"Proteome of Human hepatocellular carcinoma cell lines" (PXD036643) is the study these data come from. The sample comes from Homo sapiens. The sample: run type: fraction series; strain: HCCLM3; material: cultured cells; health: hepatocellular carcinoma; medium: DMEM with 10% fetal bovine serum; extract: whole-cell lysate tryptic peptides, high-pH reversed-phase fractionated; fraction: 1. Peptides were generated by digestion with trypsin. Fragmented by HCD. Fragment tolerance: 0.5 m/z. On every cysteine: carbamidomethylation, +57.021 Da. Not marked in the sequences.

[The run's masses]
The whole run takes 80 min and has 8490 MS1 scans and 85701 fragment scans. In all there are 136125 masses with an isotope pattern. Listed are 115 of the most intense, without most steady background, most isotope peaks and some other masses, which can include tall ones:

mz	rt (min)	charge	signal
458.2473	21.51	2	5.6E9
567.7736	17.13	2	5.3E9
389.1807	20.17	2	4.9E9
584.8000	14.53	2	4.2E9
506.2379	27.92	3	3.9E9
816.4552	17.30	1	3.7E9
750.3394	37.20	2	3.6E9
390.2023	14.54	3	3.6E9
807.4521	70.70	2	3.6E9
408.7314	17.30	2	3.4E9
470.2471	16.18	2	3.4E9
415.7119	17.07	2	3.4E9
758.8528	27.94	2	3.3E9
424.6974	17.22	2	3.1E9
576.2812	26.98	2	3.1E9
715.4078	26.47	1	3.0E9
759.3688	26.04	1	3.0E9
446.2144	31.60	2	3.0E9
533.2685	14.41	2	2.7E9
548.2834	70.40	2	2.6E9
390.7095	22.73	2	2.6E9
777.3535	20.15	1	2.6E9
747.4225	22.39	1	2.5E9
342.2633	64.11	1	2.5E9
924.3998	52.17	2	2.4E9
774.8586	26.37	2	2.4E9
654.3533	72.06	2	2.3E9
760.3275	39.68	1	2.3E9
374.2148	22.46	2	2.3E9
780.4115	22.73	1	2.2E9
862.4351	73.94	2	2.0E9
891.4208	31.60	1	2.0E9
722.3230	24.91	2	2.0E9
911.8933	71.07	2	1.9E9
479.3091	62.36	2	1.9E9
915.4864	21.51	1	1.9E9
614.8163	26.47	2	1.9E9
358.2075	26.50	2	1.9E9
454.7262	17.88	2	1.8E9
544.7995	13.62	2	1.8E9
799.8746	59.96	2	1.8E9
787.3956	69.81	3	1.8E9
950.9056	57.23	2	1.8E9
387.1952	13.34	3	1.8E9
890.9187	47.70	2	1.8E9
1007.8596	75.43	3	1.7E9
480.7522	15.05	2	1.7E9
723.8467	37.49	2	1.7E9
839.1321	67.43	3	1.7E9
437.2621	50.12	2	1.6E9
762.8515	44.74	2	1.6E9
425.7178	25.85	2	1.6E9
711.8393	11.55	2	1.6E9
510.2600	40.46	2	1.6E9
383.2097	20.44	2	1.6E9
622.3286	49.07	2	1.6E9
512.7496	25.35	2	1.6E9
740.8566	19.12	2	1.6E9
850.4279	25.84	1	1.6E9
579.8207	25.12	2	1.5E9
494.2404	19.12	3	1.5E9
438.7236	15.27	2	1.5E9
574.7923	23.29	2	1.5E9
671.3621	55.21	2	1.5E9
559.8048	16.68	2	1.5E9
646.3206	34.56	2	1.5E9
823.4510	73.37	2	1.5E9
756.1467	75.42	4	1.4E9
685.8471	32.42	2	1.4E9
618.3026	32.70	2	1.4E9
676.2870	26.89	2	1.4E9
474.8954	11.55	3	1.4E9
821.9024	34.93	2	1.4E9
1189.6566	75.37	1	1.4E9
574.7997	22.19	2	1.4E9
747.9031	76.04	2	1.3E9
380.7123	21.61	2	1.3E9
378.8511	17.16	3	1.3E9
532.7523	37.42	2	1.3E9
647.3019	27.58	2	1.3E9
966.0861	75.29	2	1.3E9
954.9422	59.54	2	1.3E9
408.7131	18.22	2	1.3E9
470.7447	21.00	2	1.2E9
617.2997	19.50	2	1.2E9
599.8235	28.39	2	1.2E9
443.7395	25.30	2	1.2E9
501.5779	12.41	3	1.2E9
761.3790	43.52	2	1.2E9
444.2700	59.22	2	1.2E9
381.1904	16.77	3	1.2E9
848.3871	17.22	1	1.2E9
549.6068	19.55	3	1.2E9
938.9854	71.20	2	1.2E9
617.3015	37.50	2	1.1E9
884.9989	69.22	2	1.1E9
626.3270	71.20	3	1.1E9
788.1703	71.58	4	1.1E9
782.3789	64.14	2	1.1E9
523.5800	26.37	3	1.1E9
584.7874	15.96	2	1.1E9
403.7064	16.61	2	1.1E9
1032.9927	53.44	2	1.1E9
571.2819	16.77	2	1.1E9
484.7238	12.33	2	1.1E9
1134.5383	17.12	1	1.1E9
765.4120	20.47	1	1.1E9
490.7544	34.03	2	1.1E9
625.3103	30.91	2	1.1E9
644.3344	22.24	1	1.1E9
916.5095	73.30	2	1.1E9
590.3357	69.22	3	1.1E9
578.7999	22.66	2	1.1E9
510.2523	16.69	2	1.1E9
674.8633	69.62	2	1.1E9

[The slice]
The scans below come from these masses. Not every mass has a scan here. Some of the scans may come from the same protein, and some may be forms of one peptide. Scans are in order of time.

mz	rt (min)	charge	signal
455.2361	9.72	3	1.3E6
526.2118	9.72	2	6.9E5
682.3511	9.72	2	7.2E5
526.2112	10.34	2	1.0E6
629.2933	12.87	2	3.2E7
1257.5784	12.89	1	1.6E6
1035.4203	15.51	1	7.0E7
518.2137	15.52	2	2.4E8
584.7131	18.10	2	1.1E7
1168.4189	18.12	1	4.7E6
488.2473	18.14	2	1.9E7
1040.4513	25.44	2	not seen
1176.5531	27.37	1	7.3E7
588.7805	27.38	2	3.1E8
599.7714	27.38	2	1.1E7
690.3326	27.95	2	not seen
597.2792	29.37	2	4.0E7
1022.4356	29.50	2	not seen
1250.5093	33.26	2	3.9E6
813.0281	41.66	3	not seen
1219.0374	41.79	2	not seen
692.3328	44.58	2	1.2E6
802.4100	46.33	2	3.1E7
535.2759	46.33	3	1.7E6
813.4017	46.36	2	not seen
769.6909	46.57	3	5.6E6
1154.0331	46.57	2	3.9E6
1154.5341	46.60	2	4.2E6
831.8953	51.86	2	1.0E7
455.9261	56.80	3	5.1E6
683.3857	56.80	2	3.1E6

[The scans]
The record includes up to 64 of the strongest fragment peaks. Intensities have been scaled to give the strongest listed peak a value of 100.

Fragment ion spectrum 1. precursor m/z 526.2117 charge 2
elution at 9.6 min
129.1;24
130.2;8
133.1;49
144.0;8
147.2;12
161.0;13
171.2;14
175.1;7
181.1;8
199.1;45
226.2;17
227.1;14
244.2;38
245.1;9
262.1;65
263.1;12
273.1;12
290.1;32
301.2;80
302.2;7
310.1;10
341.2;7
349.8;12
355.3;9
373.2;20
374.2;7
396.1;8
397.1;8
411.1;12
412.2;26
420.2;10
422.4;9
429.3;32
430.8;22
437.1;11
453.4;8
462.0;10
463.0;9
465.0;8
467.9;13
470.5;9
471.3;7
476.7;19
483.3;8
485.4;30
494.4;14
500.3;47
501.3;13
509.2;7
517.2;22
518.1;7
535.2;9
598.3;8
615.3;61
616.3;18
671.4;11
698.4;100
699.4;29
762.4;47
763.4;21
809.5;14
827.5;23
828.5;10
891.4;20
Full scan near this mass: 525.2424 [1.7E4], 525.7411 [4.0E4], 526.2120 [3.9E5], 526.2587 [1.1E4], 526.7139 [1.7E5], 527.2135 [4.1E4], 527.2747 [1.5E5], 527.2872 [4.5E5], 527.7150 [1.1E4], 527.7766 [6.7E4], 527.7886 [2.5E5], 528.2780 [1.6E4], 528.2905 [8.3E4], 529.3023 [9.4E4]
Peak assignments:
- 129.1: y1-H2O
- 133.1: a1
- 147.2: y1
- 226.2: y2-H2O
- 244.2: y2
- 262.1: a2
- 290.1: b2
- 301.2: y3
- 412.2: y4-NH3
- 429.3: y4
- 437.1: b3
- 483.3: y5-NH3
- 500.3: y5
- 501.3: y5 isotope
- 517.2: parent-H2O++
- 598.3: y6-NH3
- 615.3: y6
- 616.3: y6 isotope
- 762.4: y7
- 763.4: y7 isotope
- 891.4: y8
Putative peptide: CEM(+15.99)DAQGPK (99%)
Protein: Testin (TES, Q9UGI8)

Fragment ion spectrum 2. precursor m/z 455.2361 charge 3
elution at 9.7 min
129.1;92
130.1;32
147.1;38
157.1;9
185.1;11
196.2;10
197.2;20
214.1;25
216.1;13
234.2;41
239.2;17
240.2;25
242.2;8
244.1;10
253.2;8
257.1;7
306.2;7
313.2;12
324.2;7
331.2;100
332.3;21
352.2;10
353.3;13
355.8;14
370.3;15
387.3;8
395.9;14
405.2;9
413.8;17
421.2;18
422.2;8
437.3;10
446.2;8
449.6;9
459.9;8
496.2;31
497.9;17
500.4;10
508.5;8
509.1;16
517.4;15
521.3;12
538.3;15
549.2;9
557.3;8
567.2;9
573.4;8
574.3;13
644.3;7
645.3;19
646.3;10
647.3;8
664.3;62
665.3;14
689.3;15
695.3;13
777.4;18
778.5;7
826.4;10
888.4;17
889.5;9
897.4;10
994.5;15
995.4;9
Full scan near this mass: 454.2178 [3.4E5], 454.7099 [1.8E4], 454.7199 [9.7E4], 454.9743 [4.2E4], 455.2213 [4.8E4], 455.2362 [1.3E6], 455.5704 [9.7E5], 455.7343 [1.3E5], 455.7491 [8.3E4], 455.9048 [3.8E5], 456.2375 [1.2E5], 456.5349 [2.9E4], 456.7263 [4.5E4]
Peak assignments:
- 129.1: y1-H2O or b2++
- 147.1: y1
- 216.1: y2-H2O
- 234.2: y2
- 239.2: b2-H2O
- 257.1: b2
- 313.2: y3-H2O
- 331.2: y3
- 352.2: b3-H2O
- 353.3: b3-NH3
- 370.3: b3
- 395.9: b7++
- 413.8: y7++
- 446.2: y4
- 459.9: b8++
- 497.9: y9++
- 508.5: b9-H2O++
- 517.4: b9++
- 521.3: b5-NH3
- 538.3: b5
- 574.3: y5
- 689.3: y6
- 826.4: y7
- 897.4: y8
- 994.5: y9
- 995.4: y9 isotope
Putative peptide: KQLPAHDQDPSK (99%)
Protein: Testin (TES, Q9UGI8)

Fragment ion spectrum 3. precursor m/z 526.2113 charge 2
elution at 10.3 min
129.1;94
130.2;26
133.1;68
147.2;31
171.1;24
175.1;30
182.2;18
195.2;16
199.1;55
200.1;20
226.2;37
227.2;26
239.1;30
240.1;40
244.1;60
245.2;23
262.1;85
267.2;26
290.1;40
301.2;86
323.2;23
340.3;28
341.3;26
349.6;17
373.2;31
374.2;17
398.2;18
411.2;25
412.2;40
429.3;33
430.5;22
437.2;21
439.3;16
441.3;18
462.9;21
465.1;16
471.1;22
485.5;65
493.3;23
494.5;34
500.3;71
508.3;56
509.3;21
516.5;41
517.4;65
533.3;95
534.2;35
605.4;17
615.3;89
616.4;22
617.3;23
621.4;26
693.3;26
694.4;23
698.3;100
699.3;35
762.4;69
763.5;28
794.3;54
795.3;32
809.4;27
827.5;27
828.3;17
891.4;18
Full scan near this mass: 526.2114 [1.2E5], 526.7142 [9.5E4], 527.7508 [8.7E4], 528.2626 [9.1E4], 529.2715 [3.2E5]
Same precursor as scan 1. Shared peaks include that scan's y1, y2, y3, y4, y5, y6, y7 and y8.
Peak assignments:
- 129.1: y1-H2O
- 133.1: a1
- 147.2: y1
- 226.2: y2-H2O
- 244.1: y2
- 262.1: a2
- 290.1: b2
- 301.2: y3
- 429.3: y4
- 437.2: b3
- 500.3: y5
- 517.4: parent-H2O++
- 615.3: y6
- 616.4: y6 isotope
- 762.4: y7
- 763.5: y7 isotope
- 891.4: y8
Putative peptide: CEM(+15.99)DAQGPK (99%)
Protein: Testin (TES, Q9UGI8)

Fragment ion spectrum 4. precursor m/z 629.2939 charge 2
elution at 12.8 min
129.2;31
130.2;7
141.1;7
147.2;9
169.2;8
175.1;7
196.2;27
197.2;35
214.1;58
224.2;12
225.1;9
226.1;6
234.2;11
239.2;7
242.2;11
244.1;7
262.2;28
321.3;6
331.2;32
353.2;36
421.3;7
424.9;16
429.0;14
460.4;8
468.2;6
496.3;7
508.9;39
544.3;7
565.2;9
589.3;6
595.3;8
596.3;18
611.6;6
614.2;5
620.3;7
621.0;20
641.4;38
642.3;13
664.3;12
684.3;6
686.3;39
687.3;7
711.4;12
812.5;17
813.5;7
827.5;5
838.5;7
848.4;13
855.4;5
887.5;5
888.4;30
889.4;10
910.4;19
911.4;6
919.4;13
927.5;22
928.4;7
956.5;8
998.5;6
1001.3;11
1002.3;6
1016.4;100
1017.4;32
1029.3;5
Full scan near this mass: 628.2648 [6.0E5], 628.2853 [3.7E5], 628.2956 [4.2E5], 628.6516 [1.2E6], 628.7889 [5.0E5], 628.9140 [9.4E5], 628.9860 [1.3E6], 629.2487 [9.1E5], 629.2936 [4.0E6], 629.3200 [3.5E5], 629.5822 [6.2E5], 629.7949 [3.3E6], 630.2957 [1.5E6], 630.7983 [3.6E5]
Against scan 2, the neutral mass is about 106.11 Da lighter. Shared peaks include that scan's y1, y2 and y3. Moved by the same mass: scan 2's y5 to 468.2 (y4 here).
Peak assignments:
- 129.2: y1-H2O
- 147.2: y1
- 214.1: a2
- 224.2: b2-H2O
- 234.2: y2
- 242.2: b2
- 321.3: b3-H2O
- 331.2: y3
- 424.9: y7++
- 460.4: y8++
- 468.2: y4
- 508.9: y9++
- 596.3: y5
- 620.3: parent-H2O++
- 711.4: y6
- 848.4: y7
- 910.4: b8-NH3
- 911.4: b8-NH3 isotope
- 919.4: y8
- 927.5: b8
- 928.4: b8 isotope
- 998.5: y9-H2O
- 1016.4: y9
- 1017.4: y9 isotope
Putative peptide: QLPAHDQDPSK with a sodium ion in place of a proton (+21.982 Da); the site is not settled (90%)
Protein: Testin (TES, Q9UGI8)

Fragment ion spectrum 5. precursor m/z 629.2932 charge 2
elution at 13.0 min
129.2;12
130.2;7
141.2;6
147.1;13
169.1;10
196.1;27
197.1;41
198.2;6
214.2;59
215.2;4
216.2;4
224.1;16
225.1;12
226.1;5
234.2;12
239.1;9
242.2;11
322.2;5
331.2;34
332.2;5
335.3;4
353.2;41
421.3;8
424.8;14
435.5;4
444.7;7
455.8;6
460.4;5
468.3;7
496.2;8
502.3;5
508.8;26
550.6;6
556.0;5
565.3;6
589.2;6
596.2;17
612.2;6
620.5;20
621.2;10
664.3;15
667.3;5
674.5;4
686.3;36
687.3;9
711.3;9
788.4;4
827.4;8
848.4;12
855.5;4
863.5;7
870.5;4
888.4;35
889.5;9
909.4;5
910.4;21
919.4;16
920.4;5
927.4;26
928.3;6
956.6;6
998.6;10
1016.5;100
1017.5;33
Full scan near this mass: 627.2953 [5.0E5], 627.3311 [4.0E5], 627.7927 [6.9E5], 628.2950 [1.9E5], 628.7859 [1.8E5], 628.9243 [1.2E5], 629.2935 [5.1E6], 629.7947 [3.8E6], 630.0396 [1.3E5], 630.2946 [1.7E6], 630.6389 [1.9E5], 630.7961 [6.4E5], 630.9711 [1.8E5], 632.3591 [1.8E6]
Same precursor as scan 4 and at about the same time. Shared peaks include that scan's y5, y6, y7, y7++, y8, y8++, y9 and y9++.
Peak assignments:
- 129.2: y1-H2O
- 147.1: y1
- 214.2: a2
- 224.1: b2-H2O
- 234.2: y2
- 242.2: b2
- 322.2: b3-NH3
- 331.2: y3
- 424.8: y7++
- 460.4: y8++
- 468.3: y4
- 508.8: y9++
- 565.3: y10++
- 596.2: y5
- 620.5: parent-H2O++
- 711.3: y6
- 848.4: y7
- 909.4: b8-H2O
- 910.4: b8-NH3
- 919.4: y8
- 920.4: y8 isotope
- 927.4: b8
- 928.3: b8 isotope
- 1016.5: y9
- 1017.5: y9 isotope
Putative peptide: QLPAHDQDPSK plus a sodium ion in place of a proton (+21.982 Da), site not determined (90%)
Protein: Testin (TES, Q9UGI8)

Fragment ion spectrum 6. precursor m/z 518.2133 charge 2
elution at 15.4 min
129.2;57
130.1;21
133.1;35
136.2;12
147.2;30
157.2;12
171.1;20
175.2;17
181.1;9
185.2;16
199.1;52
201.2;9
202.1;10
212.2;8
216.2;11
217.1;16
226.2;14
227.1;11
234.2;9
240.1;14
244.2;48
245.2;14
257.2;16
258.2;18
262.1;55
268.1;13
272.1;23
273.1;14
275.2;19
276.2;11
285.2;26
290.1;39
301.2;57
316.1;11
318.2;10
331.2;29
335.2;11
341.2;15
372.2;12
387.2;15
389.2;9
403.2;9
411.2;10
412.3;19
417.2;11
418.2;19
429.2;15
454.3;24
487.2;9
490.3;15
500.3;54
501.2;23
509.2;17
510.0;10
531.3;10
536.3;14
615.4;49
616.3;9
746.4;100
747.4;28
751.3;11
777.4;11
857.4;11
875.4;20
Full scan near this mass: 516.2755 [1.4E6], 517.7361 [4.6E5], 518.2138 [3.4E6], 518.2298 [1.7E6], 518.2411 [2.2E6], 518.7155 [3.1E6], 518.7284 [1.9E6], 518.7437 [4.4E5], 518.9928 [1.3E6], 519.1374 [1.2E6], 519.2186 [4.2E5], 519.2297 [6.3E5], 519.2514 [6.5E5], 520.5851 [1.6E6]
Against scan 3, the neutral mass is about 16.00 Da lighter. Recurring here: scan 3's b2, y1, y2, y3, y4, y5 and y6. Moved by the same mass: that scan's y7 to 746.4, y8 to 875.4.
Peak assignments:
- 129.2: y1-H2O
- 133.1: a1
- 147.2: y1
- 226.2: y2-H2O
- 244.2: y2
- 262.1: a2
- 272.1: b2-H2O
- 290.1: b2
- 301.2: y3
- 403.2: b3-H2O
- 429.2: y4
- 500.3: y5
- 501.2: y5 isotope
- 509.2: parent-H2O++
- 536.3: b4
- 615.4: y6
- 616.3: y6 isotope
- 746.4: y7
- 747.4: y7 isotope
- 857.4: y8-H2O
- 875.4: y8
Putative peptide: CEMDAQGPK (99%)
Protein: Testin (TES, Q9UGI8)

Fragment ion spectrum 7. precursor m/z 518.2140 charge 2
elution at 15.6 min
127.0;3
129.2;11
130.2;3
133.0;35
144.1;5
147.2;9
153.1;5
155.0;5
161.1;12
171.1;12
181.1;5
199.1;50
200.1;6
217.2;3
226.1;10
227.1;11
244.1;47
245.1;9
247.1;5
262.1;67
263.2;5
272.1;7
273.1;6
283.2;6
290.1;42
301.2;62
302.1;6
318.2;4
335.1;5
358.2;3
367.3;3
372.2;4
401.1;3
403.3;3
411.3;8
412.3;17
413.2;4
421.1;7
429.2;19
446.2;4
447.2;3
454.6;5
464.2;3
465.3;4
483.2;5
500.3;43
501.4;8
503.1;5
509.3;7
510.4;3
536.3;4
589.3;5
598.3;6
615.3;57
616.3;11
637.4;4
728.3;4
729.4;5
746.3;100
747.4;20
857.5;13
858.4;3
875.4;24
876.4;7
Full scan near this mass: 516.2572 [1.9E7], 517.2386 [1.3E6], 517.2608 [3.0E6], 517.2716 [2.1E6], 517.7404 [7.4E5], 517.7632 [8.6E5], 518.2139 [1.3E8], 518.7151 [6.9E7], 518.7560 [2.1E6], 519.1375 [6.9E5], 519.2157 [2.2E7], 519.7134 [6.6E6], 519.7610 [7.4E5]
Same precursor as scan 6 and at about the same time. Recurring here: scan 6's y1, y2, y3, y4, y5, y6, y7 and y8.
Peak assignments:
- 133.0: a1
- 147.2: y1
- 226.1: y2-H2O
- 227.1: y2-NH3
- 244.1: y2
- 262.1: a2
- 272.1: b2-H2O
- 283.2: y3-H2O
- 290.1: b2
- 301.2: y3
- 412.3: y4-NH3
- 413.2: y4-NH3 isotope
- 421.1: b3
- 429.2: y4
- 500.3: y5
- 501.4: y5 isotope
- 536.3: b4
- 598.3: y6-NH3
- 615.3: y6
- 616.3: y6 isotope
- 728.3: y7-H2O
- 729.4: y7-NH3
- 746.3: y7
- 747.4: y7 isotope
- 857.5: y8-H2O
- 875.4: y8
- 876.4: y8 isotope
Putative peptide: CEMDAQGPK (99%)
Protein: Testin (TES, Q9UGI8)

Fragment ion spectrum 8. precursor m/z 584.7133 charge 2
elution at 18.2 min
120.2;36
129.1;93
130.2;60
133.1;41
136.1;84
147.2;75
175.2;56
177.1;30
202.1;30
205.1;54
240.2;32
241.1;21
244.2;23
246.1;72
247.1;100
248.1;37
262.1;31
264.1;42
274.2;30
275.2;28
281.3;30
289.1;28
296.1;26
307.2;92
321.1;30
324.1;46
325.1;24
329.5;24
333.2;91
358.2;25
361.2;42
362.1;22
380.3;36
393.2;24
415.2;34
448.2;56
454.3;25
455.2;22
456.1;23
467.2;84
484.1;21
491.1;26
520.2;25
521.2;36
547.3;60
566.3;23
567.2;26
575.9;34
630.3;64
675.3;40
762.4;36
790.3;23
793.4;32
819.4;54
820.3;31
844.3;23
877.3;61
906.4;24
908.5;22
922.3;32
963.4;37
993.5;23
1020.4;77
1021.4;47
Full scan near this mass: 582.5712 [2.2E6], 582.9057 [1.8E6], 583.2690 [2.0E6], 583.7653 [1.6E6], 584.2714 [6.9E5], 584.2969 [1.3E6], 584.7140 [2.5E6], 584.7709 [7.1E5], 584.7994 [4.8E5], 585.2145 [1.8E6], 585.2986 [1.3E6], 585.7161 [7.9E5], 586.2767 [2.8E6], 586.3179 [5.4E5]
Peak assignments:
- 129.1: y1-H2O
- 136.1: Y immonium
- 147.2: y1
- 264.1: a2
- 289.1: y2-H2O
- 307.2: y2
- 361.2: b3-H2O
- 467.2: y3
- 575.9: parent-H2O++
- 630.3: y4
- 790.3: y5
- 844.3: b6-H2O
- 877.3: y6
Putative peptide: QYSCYCCK (99%)
Protein: Testin (TES, Q9UGI8)

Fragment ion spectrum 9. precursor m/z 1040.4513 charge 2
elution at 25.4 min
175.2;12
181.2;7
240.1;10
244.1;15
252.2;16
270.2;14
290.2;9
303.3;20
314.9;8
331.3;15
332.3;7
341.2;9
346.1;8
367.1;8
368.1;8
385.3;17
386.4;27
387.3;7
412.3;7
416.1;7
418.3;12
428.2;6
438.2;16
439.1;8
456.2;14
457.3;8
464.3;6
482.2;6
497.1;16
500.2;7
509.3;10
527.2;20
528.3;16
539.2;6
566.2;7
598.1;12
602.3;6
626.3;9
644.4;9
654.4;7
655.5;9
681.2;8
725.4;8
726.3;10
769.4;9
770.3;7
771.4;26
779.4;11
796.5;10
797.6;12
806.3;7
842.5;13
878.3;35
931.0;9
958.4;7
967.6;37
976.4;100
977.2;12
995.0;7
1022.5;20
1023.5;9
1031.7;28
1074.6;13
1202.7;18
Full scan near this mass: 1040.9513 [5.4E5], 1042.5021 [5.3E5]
Peak assignments:
- 303.3: y2
- 346.1: b3
- 418.3: y3
- 497.1: b4
- 626.3: b5
- 878.3: b7
- 967.6: b16++
- 1031.7: parent-H2O++
- 1202.7: y10
Putative peptide: CGQEEHDVLLSNEEDRK, carrying a sodium ion in place of a proton (+21.982 Da) at an undetermined site (90%)
Protein: Testin (TES, Q9UGI8)

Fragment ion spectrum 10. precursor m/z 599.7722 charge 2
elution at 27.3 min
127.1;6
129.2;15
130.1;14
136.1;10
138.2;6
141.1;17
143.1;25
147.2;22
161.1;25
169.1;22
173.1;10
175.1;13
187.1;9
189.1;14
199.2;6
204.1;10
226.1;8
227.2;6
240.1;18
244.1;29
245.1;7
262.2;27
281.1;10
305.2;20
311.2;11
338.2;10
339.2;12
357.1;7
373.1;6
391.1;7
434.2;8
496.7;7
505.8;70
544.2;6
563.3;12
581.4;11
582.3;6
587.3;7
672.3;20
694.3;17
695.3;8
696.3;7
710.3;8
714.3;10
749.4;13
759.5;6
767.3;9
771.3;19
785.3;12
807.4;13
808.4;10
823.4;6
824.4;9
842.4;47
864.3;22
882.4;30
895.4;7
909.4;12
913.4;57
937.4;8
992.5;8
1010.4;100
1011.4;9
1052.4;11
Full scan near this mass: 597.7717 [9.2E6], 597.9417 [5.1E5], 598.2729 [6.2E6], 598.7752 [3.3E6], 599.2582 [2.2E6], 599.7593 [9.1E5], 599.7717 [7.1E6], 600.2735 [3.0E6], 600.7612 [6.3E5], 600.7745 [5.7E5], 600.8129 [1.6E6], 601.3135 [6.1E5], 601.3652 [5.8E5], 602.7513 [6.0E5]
Peak assignments: nothing assigned
Putative peptide: not identified

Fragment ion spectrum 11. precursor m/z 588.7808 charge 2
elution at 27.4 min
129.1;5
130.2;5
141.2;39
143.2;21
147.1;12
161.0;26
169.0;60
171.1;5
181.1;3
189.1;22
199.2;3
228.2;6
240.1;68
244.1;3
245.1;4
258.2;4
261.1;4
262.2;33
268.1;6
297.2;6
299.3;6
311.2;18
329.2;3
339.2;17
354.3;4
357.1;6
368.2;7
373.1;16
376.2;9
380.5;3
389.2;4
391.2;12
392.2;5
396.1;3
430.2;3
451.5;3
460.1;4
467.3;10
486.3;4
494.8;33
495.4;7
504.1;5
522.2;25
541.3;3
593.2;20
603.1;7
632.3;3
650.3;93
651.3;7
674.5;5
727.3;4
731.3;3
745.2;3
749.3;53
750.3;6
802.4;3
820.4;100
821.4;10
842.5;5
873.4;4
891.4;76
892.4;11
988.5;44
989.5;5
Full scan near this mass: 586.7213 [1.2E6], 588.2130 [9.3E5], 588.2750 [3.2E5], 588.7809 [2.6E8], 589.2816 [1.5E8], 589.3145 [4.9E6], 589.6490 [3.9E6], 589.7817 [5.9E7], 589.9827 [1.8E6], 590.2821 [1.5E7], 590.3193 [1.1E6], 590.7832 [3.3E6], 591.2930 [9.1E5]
Peak assignments:
- 129.1: y1-H2O
- 130.2: y1-NH3
- 147.1: y1
- 161.0: a2
- 171.1: b2-H2O
- 189.1: b2
- 244.1: y2-H2O
- 245.1: y2-NH3
- 258.2: a3
- 262.2: y2
- 268.1: b3-H2O
- 329.2: a4
- 339.2: b4-H2O
- 357.1: b4
- 373.1: y3-H2O
- 391.2: y3
- 494.8: y10++
- 522.2: y4
- 593.2: y5
- 632.3: y6-H2O
- 650.3: y6
- 651.3: y6 isotope
- 731.3: y7-H2O
- 749.3: y7
- 750.3: y7 isotope
- 802.4: y8-H2O
- 820.4: y8
- 821.4: y8 isotope
- 873.4: y9-H2O
- 891.4: y9
- 892.4: y9 isotope
- 988.5: y10
- 989.5: y10 isotope
Putative peptide: STPAAVGAMEDK (99%)
Protein: Testin (TES, Q9UGI8)

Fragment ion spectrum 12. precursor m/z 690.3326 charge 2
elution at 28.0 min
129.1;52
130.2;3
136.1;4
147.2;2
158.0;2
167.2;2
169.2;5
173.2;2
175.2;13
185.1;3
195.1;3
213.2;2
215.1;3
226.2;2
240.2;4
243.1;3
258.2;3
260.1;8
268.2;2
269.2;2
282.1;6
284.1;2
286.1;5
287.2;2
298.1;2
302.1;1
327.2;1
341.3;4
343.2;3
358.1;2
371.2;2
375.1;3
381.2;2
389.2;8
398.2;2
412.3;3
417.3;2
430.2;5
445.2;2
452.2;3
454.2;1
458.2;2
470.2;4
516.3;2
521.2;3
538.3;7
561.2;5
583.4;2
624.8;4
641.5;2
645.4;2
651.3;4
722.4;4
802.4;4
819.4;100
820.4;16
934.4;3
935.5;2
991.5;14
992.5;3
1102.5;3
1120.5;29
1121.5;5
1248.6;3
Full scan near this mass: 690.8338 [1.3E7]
Peak assignments:
- 136.1: Y immonium
- 175.2: y1
- 243.1: b2-NH3
- 260.1: b2
- 286.1: y2-H2O
- 358.1: y3-NH3
- 371.2: b3-H2O
- 375.1: y3
- 389.2: b3
- 521.2: y4-NH3
- 538.3: y4
- 561.2: b5
- 651.3: y5
- 722.4: y6
- 802.4: y7-NH3
- 819.4: y7
- 820.4: y7 isotope
- 934.4: y8
- 935.5: y8 isotope
- 991.5: y9
- 992.5: y9 isotope
- 1102.5: y10-H2O
- 1120.5: y10
- 1121.5: y10 isotope
- 1248.6: y11
Putative peptide: MKEGDPAIYAER (99%)
Protein: Testin (TES, Q9UGI8)

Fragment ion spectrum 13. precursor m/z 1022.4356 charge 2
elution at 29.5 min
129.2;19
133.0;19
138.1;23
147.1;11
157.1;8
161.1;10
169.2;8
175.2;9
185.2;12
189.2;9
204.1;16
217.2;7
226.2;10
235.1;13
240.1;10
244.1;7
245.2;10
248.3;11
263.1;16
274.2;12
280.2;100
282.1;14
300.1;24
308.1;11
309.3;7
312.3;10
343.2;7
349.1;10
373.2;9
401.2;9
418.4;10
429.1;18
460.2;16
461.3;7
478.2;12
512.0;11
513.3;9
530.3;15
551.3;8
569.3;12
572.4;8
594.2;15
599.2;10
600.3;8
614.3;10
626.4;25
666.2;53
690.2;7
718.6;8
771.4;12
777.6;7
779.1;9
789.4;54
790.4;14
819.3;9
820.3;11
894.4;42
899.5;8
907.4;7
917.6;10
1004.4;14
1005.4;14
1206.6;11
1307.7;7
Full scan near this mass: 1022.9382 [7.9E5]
Peak assignments:
- 129.2: y1-H2O
- 133.0: a1
- 147.1: y1
- 248.3: y2
- 280.2: a2
- 308.1: b2
- 349.1: y3
- 460.2: y4-H2O
- 478.2: y4
- 771.4: y7-H2O
- 789.4: y7
- 790.4: y7 isotope
- 819.3: b7-H2O
- 899.5: y8-H2O
- 917.6: y8
- 1206.6: y10
- 1307.7: y11
Putative peptide: CFPSDETCEKPVDETTK at M+1 (99%)
Protein: WD repeat-containing protein 44 (WDR44, Q5JSH3)

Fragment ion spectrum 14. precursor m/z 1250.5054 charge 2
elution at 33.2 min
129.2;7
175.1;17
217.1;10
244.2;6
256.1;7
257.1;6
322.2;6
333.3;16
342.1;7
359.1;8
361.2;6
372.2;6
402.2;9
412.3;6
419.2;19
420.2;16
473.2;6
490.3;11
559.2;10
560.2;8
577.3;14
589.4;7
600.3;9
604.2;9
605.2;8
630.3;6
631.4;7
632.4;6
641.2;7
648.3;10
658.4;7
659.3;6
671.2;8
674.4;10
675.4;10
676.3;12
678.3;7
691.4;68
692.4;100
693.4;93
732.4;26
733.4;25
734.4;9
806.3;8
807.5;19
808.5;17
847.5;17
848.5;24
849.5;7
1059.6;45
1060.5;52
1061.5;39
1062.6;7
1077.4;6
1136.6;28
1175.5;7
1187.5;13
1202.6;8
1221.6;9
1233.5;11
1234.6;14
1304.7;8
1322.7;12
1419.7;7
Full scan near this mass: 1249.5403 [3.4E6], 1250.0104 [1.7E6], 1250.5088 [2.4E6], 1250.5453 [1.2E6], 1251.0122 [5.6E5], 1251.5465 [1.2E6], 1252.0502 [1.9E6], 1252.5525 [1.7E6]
Peak assignments:
- 175.1: a2 or y1
- 322.2: y2
- 402.2: y3-NH3
- 419.2: b4 or y3
- 473.2: y4-NH3
- 490.3: y4
- 559.2: b6-H2O
- 577.3: b6
- 648.3: a7
- 658.4: b7-H2O
- 676.3: b7
- 848.5: y7
- 849.5: y7 isotope
- 1060.5: y9
- 1061.5: y9 isotope
- 1175.5: y10
- 1304.7: y11
- 1419.7: y12
Putative peptide: SDTDTGVCSGTDEDPDDKN(+0.98)APFR (80%)
Protein: WD repeat-containing protein 44 (WDR44, Q5JSH3), if the peptide is right

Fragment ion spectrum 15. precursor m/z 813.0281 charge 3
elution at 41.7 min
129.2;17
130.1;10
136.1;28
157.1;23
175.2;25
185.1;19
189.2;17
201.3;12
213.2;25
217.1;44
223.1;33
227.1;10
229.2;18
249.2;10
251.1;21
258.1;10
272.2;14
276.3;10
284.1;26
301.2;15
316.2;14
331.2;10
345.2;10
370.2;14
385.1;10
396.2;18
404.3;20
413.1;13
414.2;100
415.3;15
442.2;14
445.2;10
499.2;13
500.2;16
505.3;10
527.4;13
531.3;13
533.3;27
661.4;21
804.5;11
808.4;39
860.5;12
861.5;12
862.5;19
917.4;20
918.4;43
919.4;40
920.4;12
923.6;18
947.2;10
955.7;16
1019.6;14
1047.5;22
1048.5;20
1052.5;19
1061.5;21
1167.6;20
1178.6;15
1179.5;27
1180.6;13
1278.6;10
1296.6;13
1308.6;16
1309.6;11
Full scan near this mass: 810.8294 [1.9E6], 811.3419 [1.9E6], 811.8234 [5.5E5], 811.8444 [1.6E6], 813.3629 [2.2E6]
Peak assignments:
- 136.1: Y immonium
- 157.1: y1-H2O
- 175.2: y1
- 249.2: a2
- 276.3: y2
- 331.2: y5++
- 370.2: b6++
- 404.3: y3
- 414.2: b3
- 415.3: b3 isotope
- 527.4: b4
- 533.3: y4
- 661.4: y5
- 808.4: y6
- 923.6: y7
- 1052.5: y8
- 1167.6: y9
- 1278.6: y10-H2O
- 1296.6: y10
Putative peptide: IYHLPDAESDEDEDFKEQTR (99%)
Protein: Septin-2 (SEPTIN2, Q15019)

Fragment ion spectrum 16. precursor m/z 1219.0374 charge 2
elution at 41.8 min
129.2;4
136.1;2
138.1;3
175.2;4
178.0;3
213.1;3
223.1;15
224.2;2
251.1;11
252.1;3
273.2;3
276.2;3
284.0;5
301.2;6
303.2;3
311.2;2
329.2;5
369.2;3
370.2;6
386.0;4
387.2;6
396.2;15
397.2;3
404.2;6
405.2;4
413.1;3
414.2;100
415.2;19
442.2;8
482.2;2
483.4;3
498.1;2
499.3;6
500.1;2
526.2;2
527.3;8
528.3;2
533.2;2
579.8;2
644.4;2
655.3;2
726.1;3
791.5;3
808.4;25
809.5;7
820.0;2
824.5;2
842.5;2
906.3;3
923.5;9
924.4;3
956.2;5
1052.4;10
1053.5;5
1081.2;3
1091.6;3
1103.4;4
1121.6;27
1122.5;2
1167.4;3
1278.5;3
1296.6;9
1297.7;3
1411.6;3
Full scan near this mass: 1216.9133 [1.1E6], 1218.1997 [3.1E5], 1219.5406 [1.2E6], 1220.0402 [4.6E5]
The same neutral mass as scan 15, in a different charge state and at about the same time. The peaks in common include scan 15's y2, y3, y4, y6, y7, y8, y9 and y10.
Peak assignments:
- 136.1: Y immonium
- 175.2: y1
- 276.2: y2
- 387.2: y3-NH3
- 396.2: b3-H2O
- 397.2: b3-H2O isotope
- 404.2: y3
- 414.2: b3
- 415.2: b3 isotope
- 499.3: a4
- 527.3: b4
- 528.3: b4 isotope
- 533.2: y4
- 644.4: y5-NH3
- 791.5: y6-NH3
- 808.4: y6
- 809.5: y6 isotope
- 906.3: y7-NH3
- 923.5: y7
- 924.4: y7 isotope
- 1052.4: y8
- 1053.5: y8 isotope
- 1167.4: y9
- 1296.6: y10
- 1297.7: y10 isotope
- 1411.6: y11
Putative peptide: IYHLPDAESDEDEDFKEQTR (99%)
Protein: Septin-2 (SEPTIN2, Q15019)

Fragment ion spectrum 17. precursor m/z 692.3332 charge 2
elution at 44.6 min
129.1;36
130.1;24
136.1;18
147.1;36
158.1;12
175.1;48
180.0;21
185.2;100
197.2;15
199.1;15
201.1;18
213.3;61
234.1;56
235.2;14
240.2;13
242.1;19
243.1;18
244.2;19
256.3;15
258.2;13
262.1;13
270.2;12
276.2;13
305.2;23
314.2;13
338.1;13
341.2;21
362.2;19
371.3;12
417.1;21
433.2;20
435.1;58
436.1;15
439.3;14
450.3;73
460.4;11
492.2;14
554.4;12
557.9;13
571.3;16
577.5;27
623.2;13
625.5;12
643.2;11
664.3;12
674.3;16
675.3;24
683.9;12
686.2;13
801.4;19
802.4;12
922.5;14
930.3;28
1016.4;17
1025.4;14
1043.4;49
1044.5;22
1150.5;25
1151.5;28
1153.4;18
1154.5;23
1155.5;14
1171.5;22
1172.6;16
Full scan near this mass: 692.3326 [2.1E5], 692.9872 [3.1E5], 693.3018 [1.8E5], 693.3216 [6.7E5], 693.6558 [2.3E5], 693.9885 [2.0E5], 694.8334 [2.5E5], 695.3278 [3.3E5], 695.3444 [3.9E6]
Peak assignments:
- 129.1: y1-H2O
- 147.1: y1
- 185.2: a2
- 213.3: b2
- 234.1: y2
- 341.2: b3
- 664.3: y6
- 801.4: y7
- 802.4: y7 isotope
- 922.5: b8
- 930.3: y8
- 1025.4: y9-H2O
- 1043.4: y9
- 1044.5: y9 isotope
- 1150.5: b10
- 1154.5: y10-NH3
- 1155.5: y10-NH3 isotope
- 1171.5: y10
- 1172.6: y10 isotope
Putative peptide: VLQLEDDSLDSK plus a sodium ion in place of a proton (+21.982 Da), site not determined (90%)
Protein: WD repeat-containing protein 44 (WDR44, Q5JSH3)

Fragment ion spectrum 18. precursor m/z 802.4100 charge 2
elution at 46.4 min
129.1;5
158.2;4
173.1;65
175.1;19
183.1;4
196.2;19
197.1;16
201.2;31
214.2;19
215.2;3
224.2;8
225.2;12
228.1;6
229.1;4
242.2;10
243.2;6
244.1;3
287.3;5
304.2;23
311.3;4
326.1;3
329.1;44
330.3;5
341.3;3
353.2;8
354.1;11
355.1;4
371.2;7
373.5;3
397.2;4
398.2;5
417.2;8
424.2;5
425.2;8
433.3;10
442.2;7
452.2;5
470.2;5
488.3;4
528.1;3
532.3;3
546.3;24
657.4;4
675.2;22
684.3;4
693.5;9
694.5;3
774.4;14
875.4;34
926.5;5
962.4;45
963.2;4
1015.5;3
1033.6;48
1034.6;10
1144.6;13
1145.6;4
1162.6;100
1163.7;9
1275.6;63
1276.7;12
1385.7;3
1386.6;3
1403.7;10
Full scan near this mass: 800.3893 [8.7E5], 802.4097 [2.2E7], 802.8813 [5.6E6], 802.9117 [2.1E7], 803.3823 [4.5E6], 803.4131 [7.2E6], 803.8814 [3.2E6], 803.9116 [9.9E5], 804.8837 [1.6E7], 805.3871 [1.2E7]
Peak assignments:
- 158.2: y1-NH3
- 173.1: a2
- 175.1: y1
- 183.1: b2-H2O
- 201.2: b2
- 287.3: y2-NH3
- 304.2: y2
- 311.3: b3-H2O
- 329.1: b3
- 424.2: b4-H2O
- 425.2: b4-NH3
- 433.3: y3
- 442.2: b4
- 546.3: y4
- 657.4: y5-H2O
- 675.2: y5
- 693.5: y12-H2O++
- 774.4: y6
- 875.4: y7
- 962.4: y8
- 1015.5: y9-H2O
- 1033.6: y9
- 1034.6: y9 isotope
- 1144.6: y10-H2O
- 1162.6: y10
- 1163.7: y10 isotope
- 1275.6: y11
- 1276.7: y11 isotope
- 1385.7: y12-H2O
- 1386.6: y12-NH3
- 1403.7: y12
Putative peptide: TVQIEASTVEIEER (99%)
Protein: Septin-2 (SEPTIN2, Q15019)

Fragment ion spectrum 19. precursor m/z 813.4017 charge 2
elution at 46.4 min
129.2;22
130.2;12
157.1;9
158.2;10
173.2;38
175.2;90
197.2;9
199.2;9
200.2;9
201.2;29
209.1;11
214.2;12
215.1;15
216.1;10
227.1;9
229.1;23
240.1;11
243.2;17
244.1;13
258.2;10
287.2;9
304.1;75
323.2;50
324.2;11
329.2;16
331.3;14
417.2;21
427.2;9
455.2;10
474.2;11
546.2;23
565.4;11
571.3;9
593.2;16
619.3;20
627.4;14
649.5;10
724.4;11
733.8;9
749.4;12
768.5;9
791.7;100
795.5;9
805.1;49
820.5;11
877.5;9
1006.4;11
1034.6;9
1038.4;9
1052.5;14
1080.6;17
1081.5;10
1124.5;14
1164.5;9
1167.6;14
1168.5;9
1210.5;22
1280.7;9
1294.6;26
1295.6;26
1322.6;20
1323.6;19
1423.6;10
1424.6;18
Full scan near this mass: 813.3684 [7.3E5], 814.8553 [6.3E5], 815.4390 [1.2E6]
Peak assignments:
- 157.1: y1-H2O
- 173.2: a2
- 175.2: y1
- 201.2: b2
- 304.1: y2
- 329.2: b3
- 546.2: y4
- 565.4: a5
- 593.2: b5 or y10++
- 649.5: y11++
- 1052.5: a10
- 1080.6: b10
- 1081.5: b10 isotope
- 1294.6: a12
- 1322.6: b12
- 1323.6: b12 isotope
Putative peptide: TVQIEASTVEIEER with a sodium ion in place of a proton (+21.982 Da) (unlocalised) (35%)
Protein: Septin-2 (SEPTIN2, Q15019), if the peptide is right

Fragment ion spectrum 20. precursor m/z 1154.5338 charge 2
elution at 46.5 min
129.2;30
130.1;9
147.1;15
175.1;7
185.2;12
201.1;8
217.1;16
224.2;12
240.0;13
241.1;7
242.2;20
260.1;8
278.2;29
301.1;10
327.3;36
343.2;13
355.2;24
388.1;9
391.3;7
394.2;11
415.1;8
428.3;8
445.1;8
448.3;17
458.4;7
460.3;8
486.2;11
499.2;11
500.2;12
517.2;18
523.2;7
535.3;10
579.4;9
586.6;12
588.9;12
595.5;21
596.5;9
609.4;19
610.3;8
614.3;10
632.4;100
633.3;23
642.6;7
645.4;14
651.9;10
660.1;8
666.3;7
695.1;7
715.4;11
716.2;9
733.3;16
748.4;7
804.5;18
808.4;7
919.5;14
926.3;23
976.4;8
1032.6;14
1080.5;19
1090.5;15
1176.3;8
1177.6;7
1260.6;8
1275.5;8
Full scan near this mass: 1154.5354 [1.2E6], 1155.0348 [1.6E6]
Peak assignments:
- 129.2: y1-H2O
- 147.1: y1
- 217.1: b2
- 260.1: y2-H2O
- 278.2: y2
- 388.1: b4
- 391.3: y3
- 448.3: y4
- 499.2: b5-H2O
- 500.2: b5-NH3
- 517.2: b5
- 535.3: y5
- 588.9: b11++
- 614.3: y6-H2O
- 632.4: y6
- 633.3: y6 isotope
- 645.4: b6
- 666.3: y13++
- 715.4: b7-NH3 or y7-H2O
- 733.3: y7
- 804.5: y8
- 919.5: y9
- 976.4: b9
- 1032.6: y10
- 1260.6: y12
- 1275.5: b12
Putative peptide: SEGNEKSEDAEVLDATPSGIMK at M+1 (99%)
Protein: WD repeat-containing protein 44 (WDR44, Q5JSH3)

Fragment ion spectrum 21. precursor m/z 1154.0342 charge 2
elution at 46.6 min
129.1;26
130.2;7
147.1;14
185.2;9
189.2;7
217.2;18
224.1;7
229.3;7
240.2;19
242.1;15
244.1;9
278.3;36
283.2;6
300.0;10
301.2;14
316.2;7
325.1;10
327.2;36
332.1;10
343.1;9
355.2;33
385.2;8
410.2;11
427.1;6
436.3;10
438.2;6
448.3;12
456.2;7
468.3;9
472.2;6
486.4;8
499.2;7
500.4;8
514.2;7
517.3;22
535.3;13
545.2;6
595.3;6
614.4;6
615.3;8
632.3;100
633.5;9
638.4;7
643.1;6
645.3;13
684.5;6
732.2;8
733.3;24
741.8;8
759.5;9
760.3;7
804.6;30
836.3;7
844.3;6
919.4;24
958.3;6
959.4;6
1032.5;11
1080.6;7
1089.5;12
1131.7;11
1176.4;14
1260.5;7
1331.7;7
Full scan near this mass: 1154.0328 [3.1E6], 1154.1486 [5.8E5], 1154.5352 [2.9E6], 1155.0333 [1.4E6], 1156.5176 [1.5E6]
Peak assignments:
- 129.1: y1-H2O
- 147.1: y1
- 189.2: a2
- 217.2: b2
- 278.3: y2
- 448.3: y4
- 499.2: b5-H2O
- 500.4: b5-NH3
- 517.3: b5
- 535.3: y5
- 614.4: y6-H2O
- 615.3: y6-NH3
- 632.3: y6
- 633.5: y6 isotope
- 638.4: b12++
- 645.3: b6
- 732.2: b7
- 733.3: y7
- 804.6: y8
- 844.3: b8-NH3
- 919.4: y9
- 958.3: b9-H2O
- 959.4: b9-NH3
- 1032.5: y10
- 1131.7: y11
- 1176.4: b11
- 1260.5: y12
- 1331.7: y13
Putative peptide: SEGNEKSEDAEVLDATPSGIMK (99%)
Protein: WD repeat-containing protein 44 (WDR44, Q5JSH3)

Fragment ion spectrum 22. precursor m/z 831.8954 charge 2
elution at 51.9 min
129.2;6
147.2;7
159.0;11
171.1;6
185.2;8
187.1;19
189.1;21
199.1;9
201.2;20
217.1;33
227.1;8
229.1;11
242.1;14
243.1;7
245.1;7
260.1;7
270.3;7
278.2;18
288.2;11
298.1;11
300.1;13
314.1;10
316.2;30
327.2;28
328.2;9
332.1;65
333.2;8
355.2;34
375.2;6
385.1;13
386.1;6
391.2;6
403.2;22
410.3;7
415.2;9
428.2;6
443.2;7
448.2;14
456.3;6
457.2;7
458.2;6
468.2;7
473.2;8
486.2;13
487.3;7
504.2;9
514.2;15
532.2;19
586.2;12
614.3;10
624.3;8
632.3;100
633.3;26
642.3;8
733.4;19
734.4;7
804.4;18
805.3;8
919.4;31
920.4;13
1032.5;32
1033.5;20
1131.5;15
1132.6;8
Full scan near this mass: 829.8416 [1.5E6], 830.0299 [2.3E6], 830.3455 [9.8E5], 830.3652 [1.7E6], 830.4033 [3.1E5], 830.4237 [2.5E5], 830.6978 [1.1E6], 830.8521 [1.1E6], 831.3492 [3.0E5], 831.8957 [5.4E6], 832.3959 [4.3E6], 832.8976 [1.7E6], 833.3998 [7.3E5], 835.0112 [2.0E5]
Against scan 21, the neutral mass is about 644.28 Da lighter. Shared peaks include that scan's y2, y4, y6, y7, y8, y9, y10 and y11. Shifted by that mass: scan 21's b11 to 532.2 (b5 here).
Peak assignments:
- 129.2: y1-H2O
- 147.2: y1
- 189.1: a2
- 199.1: b2-H2O
- 217.1: b2
- 260.1: y2-H2O
- 278.2: y2
- 314.1: b3-H2O
- 332.1: b3
- 375.2: a4
- 385.1: b4-H2O
- 391.2: y3
- 403.2: b4
- 448.2: y4
- 504.2: a5
- 514.2: b5-H2O
- 532.2: b5
- 614.3: y6-H2O
- 632.3: y6
- 633.3: y6 isotope
- 733.4: y7
- 734.4: y7 isotope
- 804.4: y8
- 805.3: y8 isotope
- 919.4: y9
- 920.4: y9 isotope
- 1032.5: y10
- 1033.5: y10 isotope
- 1131.5: y11
- 1132.6: y11 isotope
Putative peptide: SEDAEVLDATPSGIMK (99%)
Protein: WD repeat-containing protein 44 (WDR44, Q5JSH3)

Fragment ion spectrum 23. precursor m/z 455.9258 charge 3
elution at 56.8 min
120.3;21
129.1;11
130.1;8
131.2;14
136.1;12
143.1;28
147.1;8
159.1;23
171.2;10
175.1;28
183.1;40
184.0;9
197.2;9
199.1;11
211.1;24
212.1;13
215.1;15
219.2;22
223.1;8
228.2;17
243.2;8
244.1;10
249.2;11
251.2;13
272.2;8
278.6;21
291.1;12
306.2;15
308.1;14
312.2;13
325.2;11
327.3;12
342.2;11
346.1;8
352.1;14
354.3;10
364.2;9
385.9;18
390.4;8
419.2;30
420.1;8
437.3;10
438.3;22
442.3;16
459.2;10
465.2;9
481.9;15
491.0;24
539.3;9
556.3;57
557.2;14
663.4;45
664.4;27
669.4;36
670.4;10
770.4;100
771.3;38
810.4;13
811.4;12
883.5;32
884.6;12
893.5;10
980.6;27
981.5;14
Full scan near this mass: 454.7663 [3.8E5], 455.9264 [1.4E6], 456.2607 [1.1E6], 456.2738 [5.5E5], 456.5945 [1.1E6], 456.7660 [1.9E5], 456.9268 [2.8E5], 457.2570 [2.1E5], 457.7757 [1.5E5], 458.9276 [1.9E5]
Peak assignments:
- 131.2: a2
- 159.1: b2
- 175.1: y1
- 244.1: a3
- 272.2: b3
- 278.6: y4++
- 306.2: y2
- 385.9: y6++
- 419.2: y3
- 420.1: y3 isotope
- 442.3: y7++
- 465.2: b5-H2O or b9-H2O++
- 491.0: y8++
- 556.3: y4
- 557.2: y4 isotope
- 669.4: y5
- 670.4: y5 isotope
- 770.4: y6
- 771.3: y6 isotope
- 810.4: b8
- 883.5: y7
- 884.6: y7 isotope
- 980.6: y8
- 981.5: y8 isotope
Putative peptide: TGINPLTLHIMR (99%)
Protein: WD repeat-containing protein 44 (WDR44, Q5JSH3)

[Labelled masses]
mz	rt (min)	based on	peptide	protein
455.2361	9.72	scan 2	KQLPAHDQDPSK	TES
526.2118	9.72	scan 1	CEM(+15.99)DAQGPK	TES
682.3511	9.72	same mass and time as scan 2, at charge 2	KQLPAHDQDPSK	TES
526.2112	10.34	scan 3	CEM(+15.99)DAQGPK	TES
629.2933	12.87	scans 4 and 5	QLPAHDQDPSK with a sodium ion in place of a proton (+21.982 Da); the site is not settled	TES
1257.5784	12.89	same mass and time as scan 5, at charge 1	QLPAHDQDPSK with a sodium ion in place of a proton (+21.982 Da) (unlocalised)	TES
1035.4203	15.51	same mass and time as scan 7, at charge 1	CEMDAQGPK	TES
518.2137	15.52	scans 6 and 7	CEMDAQGPK	TES
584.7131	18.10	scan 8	QYSCYCCK	TES
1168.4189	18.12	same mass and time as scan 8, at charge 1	QYSCYCCK	TES
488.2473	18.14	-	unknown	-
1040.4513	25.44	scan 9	CGQEEHDVLLSNEEDRK + a sodium ion in place of a proton (+21.982 Da) (site open)	TES
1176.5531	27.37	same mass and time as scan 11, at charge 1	STPAAVGAMEDK	TES
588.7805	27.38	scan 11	STPAAVGAMEDK	TES
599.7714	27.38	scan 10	unknown	-
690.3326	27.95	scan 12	MKEGDPAIYAER	TES
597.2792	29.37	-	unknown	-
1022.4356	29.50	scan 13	CFPSDETCEKPVDETTK at M+1	WDR44
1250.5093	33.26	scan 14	SDTDTGVCSGTDEDPDDKN(+0.98)APFR (uncertain)	WDR44, if the peptide is right
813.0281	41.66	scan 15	IYHLPDAESDEDEDFKEQTR	SEPTIN2
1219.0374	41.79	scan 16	IYHLPDAESDEDEDFKEQTR	SEPTIN2
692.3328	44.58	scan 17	VLQLEDDSLDSK plus a sodium ion in place of a proton (+21.982 Da), site not determined	WDR44
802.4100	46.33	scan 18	TVQIEASTVEIEER	SEPTIN2
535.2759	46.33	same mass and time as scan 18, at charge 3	TVQIEASTVEIEER	SEPTIN2
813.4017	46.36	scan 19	TVQIEASTVEIEER plus a sodium ion in place of a proton (+21.982 Da), site not determined (only a guess)	SEPTIN2, if the peptide is right
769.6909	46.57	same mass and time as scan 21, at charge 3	SEGNEKSEDAEVLDATPSGIMK	WDR44
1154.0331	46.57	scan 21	SEGNEKSEDAEVLDATPSGIMK	WDR44
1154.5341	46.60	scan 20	SEGNEKSEDAEVLDATPSGIMK at M+1	WDR44
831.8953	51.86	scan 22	SEDAEVLDATPSGIMK	WDR44
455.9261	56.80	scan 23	TGINPLTLHIMR	WDR44
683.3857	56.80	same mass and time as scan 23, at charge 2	TGINPLTLHIMR	WDR44

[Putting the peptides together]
- Scans 1, 2, 3, 4, 5, 6, 7, 8, 9, 11 and 12: 7 peptides of Testin (TES, Q9UGI8). These scans cover residues 46-62, 152-163, 196-204, 214-225, 233-240 and 243-254 of its 421 residues.
- Scans 13, 17, 20, 21, 22 and 23: 5 peptides of WD repeat-containing protein 44 (WDR44, Q5JSH3). These scans cover residues 74-85, 140-156, 379-390 and 865-886 of its 913 residues. Scan 14 may belong here too.
- Scans 15, 16 and 18: 2 peptides of Septin-2 (SEPTIN2, Q15019). These scans cover residues 78-91 and 210-229 of its 361 residues. Scan 19 may belong here too.